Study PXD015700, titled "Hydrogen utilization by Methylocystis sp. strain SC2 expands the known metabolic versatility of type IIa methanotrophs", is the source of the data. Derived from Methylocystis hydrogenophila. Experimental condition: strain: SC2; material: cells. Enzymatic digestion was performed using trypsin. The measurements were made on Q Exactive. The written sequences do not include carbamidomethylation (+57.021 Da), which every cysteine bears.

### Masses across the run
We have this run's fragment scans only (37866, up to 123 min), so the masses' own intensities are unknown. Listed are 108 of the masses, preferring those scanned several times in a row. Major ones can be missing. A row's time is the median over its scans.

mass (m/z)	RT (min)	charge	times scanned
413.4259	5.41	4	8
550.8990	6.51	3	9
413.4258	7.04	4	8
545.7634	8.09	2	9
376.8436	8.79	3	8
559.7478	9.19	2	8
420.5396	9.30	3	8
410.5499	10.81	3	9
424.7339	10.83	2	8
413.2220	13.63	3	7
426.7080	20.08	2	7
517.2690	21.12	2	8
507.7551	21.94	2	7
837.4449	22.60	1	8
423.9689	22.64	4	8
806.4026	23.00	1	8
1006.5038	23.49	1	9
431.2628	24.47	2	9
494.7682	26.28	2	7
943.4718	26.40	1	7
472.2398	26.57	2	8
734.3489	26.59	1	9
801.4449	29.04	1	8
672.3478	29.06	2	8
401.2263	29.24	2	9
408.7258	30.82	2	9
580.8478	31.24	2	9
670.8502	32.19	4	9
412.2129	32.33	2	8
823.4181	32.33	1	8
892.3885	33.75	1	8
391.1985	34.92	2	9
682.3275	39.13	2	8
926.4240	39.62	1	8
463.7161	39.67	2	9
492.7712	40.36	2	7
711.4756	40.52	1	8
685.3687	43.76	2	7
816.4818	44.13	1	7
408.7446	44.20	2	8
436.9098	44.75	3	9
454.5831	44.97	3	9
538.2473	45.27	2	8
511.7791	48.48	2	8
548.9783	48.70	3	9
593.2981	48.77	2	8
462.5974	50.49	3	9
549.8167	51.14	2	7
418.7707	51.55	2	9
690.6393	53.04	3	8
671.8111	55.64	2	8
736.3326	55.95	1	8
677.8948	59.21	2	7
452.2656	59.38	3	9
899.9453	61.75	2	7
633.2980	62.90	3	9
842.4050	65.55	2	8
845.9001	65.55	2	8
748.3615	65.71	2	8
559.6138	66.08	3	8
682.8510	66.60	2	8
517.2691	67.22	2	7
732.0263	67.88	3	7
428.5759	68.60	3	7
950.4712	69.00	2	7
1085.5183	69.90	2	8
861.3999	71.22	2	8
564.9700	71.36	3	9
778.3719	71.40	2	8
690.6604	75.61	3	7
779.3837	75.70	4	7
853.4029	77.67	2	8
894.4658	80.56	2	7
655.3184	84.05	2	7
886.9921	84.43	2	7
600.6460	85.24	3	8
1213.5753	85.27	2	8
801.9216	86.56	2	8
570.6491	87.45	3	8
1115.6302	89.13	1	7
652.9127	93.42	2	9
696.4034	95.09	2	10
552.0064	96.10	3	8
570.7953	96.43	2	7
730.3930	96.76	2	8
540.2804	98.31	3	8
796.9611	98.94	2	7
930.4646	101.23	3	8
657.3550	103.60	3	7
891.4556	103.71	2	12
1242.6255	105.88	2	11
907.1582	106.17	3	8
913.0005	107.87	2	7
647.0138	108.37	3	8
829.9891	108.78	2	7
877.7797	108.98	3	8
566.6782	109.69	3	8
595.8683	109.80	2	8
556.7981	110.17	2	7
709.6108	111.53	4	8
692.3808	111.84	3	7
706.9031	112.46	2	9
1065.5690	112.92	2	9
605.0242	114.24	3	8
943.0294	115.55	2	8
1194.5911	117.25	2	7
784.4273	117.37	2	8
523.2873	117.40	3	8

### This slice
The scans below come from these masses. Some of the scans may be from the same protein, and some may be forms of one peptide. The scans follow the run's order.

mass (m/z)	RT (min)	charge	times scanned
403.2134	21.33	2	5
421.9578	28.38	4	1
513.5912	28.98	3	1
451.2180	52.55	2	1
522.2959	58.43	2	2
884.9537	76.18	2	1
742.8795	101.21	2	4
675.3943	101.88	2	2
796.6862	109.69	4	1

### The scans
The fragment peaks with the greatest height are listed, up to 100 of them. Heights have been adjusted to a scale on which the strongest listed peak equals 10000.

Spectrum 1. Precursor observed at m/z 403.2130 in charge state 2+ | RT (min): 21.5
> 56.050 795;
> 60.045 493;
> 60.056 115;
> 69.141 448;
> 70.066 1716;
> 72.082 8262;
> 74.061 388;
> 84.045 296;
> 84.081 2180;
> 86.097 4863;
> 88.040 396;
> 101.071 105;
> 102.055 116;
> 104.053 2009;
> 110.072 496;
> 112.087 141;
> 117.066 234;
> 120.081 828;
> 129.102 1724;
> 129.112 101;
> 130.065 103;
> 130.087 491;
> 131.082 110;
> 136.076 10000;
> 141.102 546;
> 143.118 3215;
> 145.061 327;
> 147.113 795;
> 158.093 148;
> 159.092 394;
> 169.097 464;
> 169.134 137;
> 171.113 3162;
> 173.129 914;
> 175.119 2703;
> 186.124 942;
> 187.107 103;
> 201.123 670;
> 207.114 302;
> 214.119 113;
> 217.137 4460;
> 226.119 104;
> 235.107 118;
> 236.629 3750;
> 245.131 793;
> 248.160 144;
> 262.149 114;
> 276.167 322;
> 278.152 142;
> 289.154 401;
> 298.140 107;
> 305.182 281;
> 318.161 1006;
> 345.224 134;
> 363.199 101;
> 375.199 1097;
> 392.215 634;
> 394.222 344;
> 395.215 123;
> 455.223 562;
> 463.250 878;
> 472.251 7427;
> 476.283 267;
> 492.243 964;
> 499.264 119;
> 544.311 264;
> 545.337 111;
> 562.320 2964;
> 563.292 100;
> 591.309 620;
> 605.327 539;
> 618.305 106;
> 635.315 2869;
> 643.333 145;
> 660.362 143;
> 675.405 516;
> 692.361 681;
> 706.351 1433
Peak assignments: no ion series assigned
Sequences that fit: none found

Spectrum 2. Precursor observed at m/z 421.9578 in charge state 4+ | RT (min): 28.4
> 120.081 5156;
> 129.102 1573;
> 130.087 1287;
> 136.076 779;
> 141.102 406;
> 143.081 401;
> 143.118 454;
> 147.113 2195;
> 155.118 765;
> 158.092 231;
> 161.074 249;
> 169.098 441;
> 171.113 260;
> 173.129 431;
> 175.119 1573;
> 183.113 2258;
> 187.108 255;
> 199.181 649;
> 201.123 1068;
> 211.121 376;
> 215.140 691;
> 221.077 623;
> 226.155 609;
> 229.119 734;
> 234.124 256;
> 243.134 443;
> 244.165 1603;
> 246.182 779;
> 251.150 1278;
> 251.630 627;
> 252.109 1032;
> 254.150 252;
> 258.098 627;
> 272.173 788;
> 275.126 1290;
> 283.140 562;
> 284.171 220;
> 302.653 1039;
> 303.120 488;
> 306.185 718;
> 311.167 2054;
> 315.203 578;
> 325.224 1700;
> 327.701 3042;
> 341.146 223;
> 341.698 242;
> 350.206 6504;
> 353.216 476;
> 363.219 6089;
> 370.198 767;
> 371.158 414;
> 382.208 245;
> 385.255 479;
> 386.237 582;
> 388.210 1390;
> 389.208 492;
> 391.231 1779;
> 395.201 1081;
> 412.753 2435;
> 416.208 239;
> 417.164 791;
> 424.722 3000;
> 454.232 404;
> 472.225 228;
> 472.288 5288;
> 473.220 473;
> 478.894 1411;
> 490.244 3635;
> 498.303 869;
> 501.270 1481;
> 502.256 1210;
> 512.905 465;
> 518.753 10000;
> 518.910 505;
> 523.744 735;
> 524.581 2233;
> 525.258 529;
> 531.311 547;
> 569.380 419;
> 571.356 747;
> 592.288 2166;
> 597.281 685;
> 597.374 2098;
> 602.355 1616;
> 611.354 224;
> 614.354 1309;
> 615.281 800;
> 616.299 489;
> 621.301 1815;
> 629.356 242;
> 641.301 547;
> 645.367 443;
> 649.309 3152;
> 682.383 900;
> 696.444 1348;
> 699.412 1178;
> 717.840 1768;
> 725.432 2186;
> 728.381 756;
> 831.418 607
Peak assignments: {"y1": 175.119, "y3": 395.201, "y5": 621.301, "y6^2": 389.208, "y7^2": 424.722, "y8^2": 490.244, "y9^2": 518.753, "y10^2": 592.288, "y12^2": 717.840, "y12^3": 478.894, "y13^3": 524.581, "b2": 251.150, "b3": 388.210, "b4": 502.256, "b4^2": 251.630, "y1-NH3": 158.092, "y7-NH3": 831.418, "y7-NH3^2": 416.208, "b3-H2O": 370.198, "Imm-F": 120.081, "Imm-Y": 136.076}
Sequences that fit:
1. LHHNFGMARPEGYR - 0.99
Source protein: Acetyl-coenzyme A carboxylase carboxyl transferase subunit alpha (accA, A0ABX6EEH4, Methylocystis rosea)

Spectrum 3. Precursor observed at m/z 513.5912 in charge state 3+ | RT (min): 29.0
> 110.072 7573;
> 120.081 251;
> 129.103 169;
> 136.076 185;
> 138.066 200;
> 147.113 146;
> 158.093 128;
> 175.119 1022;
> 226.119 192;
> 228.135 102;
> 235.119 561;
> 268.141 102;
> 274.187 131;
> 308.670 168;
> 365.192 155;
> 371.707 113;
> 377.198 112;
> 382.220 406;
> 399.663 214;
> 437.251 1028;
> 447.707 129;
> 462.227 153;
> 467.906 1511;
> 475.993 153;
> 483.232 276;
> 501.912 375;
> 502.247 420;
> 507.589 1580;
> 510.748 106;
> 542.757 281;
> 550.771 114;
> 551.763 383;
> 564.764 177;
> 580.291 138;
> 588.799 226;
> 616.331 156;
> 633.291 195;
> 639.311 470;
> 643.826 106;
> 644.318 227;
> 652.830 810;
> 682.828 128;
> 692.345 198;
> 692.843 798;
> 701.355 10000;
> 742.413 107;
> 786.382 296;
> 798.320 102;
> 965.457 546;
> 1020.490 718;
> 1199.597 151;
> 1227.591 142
Peak assignments: {"y1": 175.119, "y2": 274.187, "y3": 437.251, "y5": 639.311, "y6": 786.382, "y8": 1020.490, "y8^2": 510.748, "y9^2": 588.799, "y10^2": 652.830, "y11^2": 701.355, "y11^3": 467.906, "b2": 235.119, "b5": 616.331, "b5^2": 308.670, "b6^2": 377.198, "b9^2": 551.763, "b10^2": 633.291, "b11^2": 682.828, "y1-NH3": 158.093, "y9-NH3^2": 580.291, "y10-H2O^2": 643.826, "y10-NH3^2": 644.318, "y11-H2O^2": 692.345, "y11-NH3^2": 692.843, "b4-NH3": 502.247, "b9-H2O^2": 542.757, "precursor-H2O^3": 507.589, "internal PQ": 226.119, "internal PQR": 382.220, "Imm-H": 110.072, "Imm-F": 120.081, "Imm-Y": 136.076}
Sequences that fit:
1. HPQRPHFSDYVR - 0.99
Source protein: Acetyl-coenzyme A carboxylase carboxyl transferase subunit alpha (accA, A0ABX6EEH4, Methylocystis rosea)

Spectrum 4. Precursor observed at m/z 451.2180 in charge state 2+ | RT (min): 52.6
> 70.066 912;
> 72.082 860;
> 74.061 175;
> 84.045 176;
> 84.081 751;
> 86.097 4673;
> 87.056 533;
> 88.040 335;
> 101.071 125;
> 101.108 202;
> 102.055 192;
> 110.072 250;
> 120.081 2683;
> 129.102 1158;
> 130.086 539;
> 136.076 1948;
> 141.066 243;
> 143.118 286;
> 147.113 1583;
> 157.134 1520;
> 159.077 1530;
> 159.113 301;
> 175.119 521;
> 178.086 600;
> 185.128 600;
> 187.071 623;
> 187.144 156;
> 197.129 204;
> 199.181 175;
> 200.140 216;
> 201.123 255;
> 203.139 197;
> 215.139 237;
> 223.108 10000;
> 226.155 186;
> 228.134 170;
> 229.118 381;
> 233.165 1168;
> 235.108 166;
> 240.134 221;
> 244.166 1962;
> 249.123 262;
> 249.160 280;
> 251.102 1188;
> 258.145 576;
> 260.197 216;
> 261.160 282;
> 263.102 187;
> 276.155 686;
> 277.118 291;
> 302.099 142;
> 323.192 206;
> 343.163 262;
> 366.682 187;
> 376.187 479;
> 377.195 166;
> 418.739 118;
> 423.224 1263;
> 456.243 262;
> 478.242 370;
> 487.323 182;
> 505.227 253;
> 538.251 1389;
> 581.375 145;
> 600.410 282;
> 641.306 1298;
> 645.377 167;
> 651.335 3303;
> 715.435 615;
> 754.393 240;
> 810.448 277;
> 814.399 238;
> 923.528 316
Peak assignments: {"y1": 147.113, "y2": 276.155, "y3": 423.224, "y4": 538.251, "y5": 651.335, "y6": 814.399, "b2": 251.102, "y1-H2O": 129.102, "y1-NH3": 130.086, "y2-H2O": 258.145, "a2": 223.108, "internal LD-CO": 201.123, "internal LD": 229.118, "internal DF-CO": 235.108, "internal FE-CO": 249.123, "internal DF": 263.102, "internal FE": 277.118, "internal LDF": 376.187, "internal LDFE": 505.227, "Imm-E-H2O": 84.045, "Imm-K-NH3": 84.081, "Imm-L/I": 86.097, "Imm-D": 88.040, "Imm-K": 101.108, "Imm-E": 102.055, "Imm-F": 120.081, "Imm-Y": 136.076}
Sequences that fit:
1. SYLDFEK - 0.99
Source protein: Acetyl-coenzyme A carboxylase carboxyl transferase subunit alpha (accA, A0ABX6EEH4, Methylocystis rosea)

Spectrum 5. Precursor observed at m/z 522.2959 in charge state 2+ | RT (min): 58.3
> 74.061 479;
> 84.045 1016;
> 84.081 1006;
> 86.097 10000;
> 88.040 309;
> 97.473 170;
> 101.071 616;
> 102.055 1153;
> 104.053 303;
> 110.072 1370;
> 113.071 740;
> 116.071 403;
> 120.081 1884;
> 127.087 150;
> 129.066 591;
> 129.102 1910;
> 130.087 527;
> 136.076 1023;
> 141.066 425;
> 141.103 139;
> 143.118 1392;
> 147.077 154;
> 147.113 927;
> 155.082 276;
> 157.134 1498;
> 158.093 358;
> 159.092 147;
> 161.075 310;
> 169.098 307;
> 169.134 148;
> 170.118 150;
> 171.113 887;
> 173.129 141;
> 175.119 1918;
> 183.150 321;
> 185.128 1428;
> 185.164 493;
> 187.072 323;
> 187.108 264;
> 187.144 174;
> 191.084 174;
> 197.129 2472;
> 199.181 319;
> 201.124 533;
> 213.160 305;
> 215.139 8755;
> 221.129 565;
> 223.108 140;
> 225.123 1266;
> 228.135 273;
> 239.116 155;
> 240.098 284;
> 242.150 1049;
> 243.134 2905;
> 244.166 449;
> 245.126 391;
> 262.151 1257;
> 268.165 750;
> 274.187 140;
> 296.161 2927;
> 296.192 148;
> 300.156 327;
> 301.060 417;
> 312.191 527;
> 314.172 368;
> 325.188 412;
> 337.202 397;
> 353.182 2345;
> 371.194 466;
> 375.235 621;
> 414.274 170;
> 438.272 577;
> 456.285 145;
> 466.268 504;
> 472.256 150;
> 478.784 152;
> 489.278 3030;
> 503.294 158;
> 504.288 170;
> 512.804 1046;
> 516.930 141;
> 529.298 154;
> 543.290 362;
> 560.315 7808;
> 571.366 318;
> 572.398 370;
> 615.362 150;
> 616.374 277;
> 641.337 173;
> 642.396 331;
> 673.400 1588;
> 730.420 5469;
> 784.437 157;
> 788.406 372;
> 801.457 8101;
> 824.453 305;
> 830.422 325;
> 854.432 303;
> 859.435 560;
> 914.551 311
Peak assignments: {"y1": 175.119, "y2": 262.151, "y3": 375.235, "y4": 489.278, "y5": 560.315, "y6": 673.400, "y6^2": 337.202, "y7": 730.420, "y8": 801.457, "b2": 243.134, "b3": 314.172, "b4": 371.194, "y1-NH3": 158.093, "y2-NH3": 245.126, "y4-NH3": 472.256, "y5-NH3": 543.290, "y8-NH3": 784.437, "b2-H2O": 225.123, "b3-H2O": 296.161, "b4-H2O": 353.182, "b5-H2O": 466.268, "a1": 102.055, "a2": 215.139, "internal AG-CO": 101.071, "internal AG": 129.066, "internal GL-CO": 143.118, "internal LA-CO": 157.134, "internal GL": 171.113, "internal LS-CO": 173.129, "internal LA": 185.128, "internal LS": 201.124, "internal NL": 228.135, "internal LAG": 242.150, "Imm-E-H2O": 84.045, "Imm-L/I": 86.097}
Sequences that fit:
1. ELAGLANLSR - 0.99
Source protein: Acetyl-coenzyme A carboxylase carboxyl transferase subunit alpha (accA, A0ABX6EEH4, Methylocystis rosea)

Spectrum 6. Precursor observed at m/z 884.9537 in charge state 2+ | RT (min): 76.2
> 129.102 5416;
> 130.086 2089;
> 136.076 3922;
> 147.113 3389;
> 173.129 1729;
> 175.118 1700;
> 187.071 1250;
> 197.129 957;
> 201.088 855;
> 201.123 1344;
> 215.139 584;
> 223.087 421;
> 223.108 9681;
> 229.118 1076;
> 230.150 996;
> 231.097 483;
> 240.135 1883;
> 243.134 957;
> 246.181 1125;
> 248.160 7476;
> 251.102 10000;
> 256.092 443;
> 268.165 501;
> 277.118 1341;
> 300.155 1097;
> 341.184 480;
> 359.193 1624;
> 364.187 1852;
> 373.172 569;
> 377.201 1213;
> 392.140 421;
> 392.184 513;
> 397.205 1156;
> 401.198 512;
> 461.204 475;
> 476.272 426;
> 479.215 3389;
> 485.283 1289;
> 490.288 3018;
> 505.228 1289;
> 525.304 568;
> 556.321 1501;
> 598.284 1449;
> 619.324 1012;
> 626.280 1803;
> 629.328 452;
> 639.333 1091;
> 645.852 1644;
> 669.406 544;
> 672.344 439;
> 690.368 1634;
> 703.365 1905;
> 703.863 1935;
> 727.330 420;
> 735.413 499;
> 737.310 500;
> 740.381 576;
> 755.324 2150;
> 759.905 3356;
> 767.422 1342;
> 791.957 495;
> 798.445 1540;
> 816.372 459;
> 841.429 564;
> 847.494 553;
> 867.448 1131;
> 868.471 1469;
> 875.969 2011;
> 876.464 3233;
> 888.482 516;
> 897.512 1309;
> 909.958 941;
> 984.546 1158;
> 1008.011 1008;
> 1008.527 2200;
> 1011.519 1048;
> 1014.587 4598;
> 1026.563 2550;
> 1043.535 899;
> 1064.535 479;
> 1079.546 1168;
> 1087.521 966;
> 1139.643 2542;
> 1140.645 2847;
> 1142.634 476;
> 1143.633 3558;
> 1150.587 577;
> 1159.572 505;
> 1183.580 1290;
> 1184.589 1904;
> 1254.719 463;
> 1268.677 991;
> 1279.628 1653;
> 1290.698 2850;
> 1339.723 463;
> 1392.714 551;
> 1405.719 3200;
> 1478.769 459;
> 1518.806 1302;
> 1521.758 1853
Against scan 4, this peptide measures about 867.47 Da heavier. Recurring here: scan 4's b2 and y1. Shifted by that mass: that scan's y2 to 1143.633 (y10 here), y3 to 1290.698 (y11 here), y4 to 1405.719 (y12 here), y5 to 1518.806 (y13 here).
Peak assignments: {"y1": 147.113, "y2": 248.160, "y3": 377.201, "y4": 490.288, "y5": 619.324, "y6": 690.368, "y9": 1014.587, "y10": 1143.633, "y11": 1290.698, "y11^2": 645.852, "y12": 1405.719, "y12^2": 703.365, "y13": 1518.806, "y13^2": 759.905, "y14^2": 841.429, "b2": 251.102, "b3": 364.187, "b4": 479.215, "b5": 626.280, "b6": 755.324, "b9": 1079.546, "b10": 1150.587, "b11": 1279.628, "b12": 1392.714, "b13": 1521.758, "y1-H2O": 129.102, "y1-NH3": 130.086, "y2-H2O": 230.150, "y3-H2O": 359.193, "y8-H2O": 868.471, "b4-H2O": 461.204, "b6-H2O": 737.310, "a2": 223.108, "a5": 598.284, "a6": 727.330, "internal PV": 197.129, "internal AE": 201.088, "internal LD-CO": 201.123, "internal EL-CO": 215.139, "internal LD": 229.118, "internal ET": 231.097, "internal EL": 243.134, "internal PVA": 268.165, "internal FE": 277.118, "internal VAE": 300.155, "internal YLD": 392.184, "internal LDFE": 505.228, "internal PVAELE": 639.333, "Imm-Y": 136.076, "y12^2 M+1": 703.863}
Sequences that fit:
1. SYLDFEKPVAELETK - 0.99
Source protein: Acetyl-coenzyme A carboxylase carboxyl transferase subunit alpha (accA, A0ABX6EEH4, Methylocystis rosea)

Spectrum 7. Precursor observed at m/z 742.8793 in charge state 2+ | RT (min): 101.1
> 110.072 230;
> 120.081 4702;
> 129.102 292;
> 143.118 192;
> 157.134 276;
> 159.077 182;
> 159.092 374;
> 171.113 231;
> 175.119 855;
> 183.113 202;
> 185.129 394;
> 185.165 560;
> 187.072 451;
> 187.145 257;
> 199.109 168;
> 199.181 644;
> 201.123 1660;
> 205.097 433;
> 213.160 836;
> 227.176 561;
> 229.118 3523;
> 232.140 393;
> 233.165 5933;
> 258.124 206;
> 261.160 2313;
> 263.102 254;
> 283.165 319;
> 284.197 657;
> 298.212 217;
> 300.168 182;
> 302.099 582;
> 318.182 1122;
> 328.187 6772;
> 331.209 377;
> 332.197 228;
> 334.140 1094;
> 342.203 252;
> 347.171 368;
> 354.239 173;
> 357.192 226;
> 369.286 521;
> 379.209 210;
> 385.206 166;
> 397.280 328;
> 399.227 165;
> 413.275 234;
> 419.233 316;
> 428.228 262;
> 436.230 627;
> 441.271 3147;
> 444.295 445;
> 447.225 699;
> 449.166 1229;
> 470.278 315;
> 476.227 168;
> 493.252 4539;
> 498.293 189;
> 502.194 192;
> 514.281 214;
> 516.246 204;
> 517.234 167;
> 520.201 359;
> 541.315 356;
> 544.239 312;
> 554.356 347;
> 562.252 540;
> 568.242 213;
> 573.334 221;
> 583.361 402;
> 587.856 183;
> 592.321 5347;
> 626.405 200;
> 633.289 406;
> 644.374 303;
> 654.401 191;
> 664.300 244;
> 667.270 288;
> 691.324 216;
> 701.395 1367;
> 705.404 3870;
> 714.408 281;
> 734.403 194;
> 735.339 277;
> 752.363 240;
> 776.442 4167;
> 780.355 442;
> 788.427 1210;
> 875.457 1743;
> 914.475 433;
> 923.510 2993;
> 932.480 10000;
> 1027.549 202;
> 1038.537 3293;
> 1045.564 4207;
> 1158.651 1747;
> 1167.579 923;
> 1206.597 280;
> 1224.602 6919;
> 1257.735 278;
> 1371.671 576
Peak assignments: {"y1": 175.119, "y2": 232.140, "y3": 379.209, "y4": 436.230, "y5": 493.252, "y6": 592.321, "y7": 705.404, "y8": 776.442, "y9": 923.510, "y10": 1038.537, "y11": 1167.579, "y12": 1224.602, "y13": 1371.671, "b2": 261.160, "b3": 318.182, "b4": 447.225, "b5": 562.252, "b7": 780.355, "y5-NH3": 476.227, "y12-H2O": 1206.597, "b3-H2O": 300.168, "b5-H2O": 544.239, "a2": 233.165, "a4": 419.233, "a7": 752.363, "internal AI-CO": 157.134, "internal GE-CO": 159.077, "internal AI": 185.129, "internal IV-CO": 185.165, "internal GE": 187.072, "internal FG": 205.097, "internal IV": 213.160, "internal DF": 263.102, "internal AIV": 284.197, "internal GED": 302.099, "internal FAI": 332.197, "internal FGE": 334.140, "internal FGED": 449.166, "Imm-F": 120.081}
Sequences that fit:
1. LFGEDFAIVGGFGR - 0.99
Source protein: Acetyl-coenzyme A carboxylase carboxyl transferase subunit alpha (accA, A0ABX6EEH4, Methylocystis rosea)
Probable second peptide in the scan: DIVLIGSSGAELGVR, 2+, precursor 743.42. Ions: b2 229.118, b3 328.187, y3 331.209, b4 441.271, y4 444.295, b5 554.356, y5 573.334, y6 644.374, y7 701.395, y8 788.427, y9 875.457, y10 932.480, y11 1045.564, y12 1158.651

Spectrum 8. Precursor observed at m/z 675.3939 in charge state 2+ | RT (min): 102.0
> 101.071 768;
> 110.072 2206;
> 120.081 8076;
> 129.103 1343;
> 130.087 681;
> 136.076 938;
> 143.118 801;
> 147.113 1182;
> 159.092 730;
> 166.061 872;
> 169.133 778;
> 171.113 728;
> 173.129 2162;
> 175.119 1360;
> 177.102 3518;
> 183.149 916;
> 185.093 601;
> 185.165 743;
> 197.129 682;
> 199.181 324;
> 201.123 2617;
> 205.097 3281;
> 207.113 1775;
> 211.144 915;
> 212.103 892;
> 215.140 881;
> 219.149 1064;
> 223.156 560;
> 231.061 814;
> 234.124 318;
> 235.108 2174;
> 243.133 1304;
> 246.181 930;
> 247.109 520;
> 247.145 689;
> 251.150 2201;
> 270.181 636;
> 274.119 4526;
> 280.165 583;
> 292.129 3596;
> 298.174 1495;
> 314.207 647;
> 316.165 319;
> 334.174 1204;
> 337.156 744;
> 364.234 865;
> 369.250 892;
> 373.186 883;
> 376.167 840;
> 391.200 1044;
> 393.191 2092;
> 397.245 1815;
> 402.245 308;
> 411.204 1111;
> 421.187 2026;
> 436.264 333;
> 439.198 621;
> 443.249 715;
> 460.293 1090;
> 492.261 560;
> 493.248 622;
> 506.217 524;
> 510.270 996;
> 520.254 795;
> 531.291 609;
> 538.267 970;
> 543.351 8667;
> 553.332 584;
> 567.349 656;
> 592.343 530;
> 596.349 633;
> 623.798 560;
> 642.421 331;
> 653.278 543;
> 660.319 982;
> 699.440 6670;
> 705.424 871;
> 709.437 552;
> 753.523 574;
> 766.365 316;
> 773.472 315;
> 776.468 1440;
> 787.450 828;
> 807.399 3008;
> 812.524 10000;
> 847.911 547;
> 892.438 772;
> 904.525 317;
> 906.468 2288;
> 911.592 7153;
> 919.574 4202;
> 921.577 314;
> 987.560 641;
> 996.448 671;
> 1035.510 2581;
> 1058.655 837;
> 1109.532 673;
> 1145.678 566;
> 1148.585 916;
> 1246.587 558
Peak assignments: no ion series assigned
Sequences that fit: unidentified

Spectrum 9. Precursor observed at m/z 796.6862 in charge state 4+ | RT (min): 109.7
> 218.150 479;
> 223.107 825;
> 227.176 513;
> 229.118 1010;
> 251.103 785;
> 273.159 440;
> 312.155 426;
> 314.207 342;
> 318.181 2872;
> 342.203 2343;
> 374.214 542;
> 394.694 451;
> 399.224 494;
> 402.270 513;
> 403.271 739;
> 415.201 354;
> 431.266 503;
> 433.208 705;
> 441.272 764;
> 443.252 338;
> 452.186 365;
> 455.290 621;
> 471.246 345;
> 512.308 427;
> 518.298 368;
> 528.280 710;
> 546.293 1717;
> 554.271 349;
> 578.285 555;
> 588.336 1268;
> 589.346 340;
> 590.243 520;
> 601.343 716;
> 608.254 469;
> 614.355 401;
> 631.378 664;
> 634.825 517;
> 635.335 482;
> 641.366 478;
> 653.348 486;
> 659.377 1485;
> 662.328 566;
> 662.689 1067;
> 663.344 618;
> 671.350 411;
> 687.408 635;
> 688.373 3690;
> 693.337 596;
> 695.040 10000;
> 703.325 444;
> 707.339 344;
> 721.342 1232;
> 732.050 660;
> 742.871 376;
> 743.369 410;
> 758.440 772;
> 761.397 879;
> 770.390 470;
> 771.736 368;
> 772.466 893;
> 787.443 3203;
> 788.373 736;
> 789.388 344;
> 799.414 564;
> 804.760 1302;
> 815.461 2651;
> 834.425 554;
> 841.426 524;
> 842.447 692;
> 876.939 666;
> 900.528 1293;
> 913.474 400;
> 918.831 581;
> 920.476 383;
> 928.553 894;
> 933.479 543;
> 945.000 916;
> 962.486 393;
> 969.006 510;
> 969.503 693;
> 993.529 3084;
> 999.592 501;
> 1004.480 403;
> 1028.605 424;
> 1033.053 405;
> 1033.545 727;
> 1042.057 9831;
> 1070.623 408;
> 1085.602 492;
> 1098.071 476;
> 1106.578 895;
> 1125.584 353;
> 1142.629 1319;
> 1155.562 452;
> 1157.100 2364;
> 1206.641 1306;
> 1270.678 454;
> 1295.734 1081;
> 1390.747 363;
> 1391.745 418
Peak assignments: {"y2": 218.150, "y4": 402.270, "y6": 588.336, "y7": 687.408, "y8": 758.440, "y9": 815.461, "y10": 928.553, "y11": 999.592, "y12": 1070.623, "y22^2": 1042.057, "y22^3": 695.040, "y23^2": 1106.578, "y24^2": 1157.100, "y24^3": 771.736, "y25^2": 1206.641, "y25^3": 804.760, "y26^3": 842.447, "b3": 318.181, "b4": 431.266, "b5": 546.293, "b6": 659.377, "b7": 772.466, "b12": 1295.734, "b18^2": 945.000, "b19^2": 993.529, "b19^3": 662.689, "b28^2": 1391.745, "y3-NH3": 314.207, "y22-H2O^2": 1033.053, "y22-NH3^2": 1033.545, "y23-NH3^2": 1098.071, "b5-H2O": 528.280, "b6-H2O": 641.366, "a4": 403.271, "a5": 518.298, "a6": 631.378, "internal II": 227.176, "internal ID": 229.118, "internal IID": 342.203, "internal GIID": 399.224, "internal DLIV": 441.272, "internal IVTE": 443.252, "internal IIDL": 455.290}
Sequences that fit:
1. FGIIDLIVTEPPGGAHRDPQAAIGAVGEALAK - 0.99
Source protein: Acetyl-coenzyme A carboxylase carboxyl transferase subunit alpha (accA, A0ABX6EEH4, Methylocystis rosea)
Probable second peptide in the scan: SYLDEILQSAQGGQLVSNLAQR, 3+, precursor 797.41. Ions: b2 251.103, y3 374.214, y5 601.343, b5 608.254, y6 688.373, b6 721.342, y7 787.443, b7 834.425, y8 900.528, b8 962.486, y10 1085.602, y11 1142.629

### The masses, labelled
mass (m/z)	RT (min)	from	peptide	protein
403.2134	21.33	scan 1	not assigned	-
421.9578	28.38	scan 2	LHHNFGMARPEGYR	accA
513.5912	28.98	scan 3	HPQRPHFSDYVR	accA
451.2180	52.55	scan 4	SYLDFEK	accA
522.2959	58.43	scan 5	ELAGLANLSR	accA
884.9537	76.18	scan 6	SYLDFEKPVAELETK	accA
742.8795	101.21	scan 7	LFGEDFAIVGGFGR	accA
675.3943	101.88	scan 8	not assigned	-
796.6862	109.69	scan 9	FGIIDLIVTEPPGGAHRDPQAAIGAVGEALAK	accA

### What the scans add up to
- Scans 2, 3, 4, 5, 6, 7 and 9: 7 peptides of Acetyl-coenzyme A carboxylase carboxyl transferase subunit alpha (accA, A0ABX6EEH4, Methylocystis rosea). These scans cover residues 3-17, 66-77, 91-104, 125-138 and 258-299 of its 321 residues.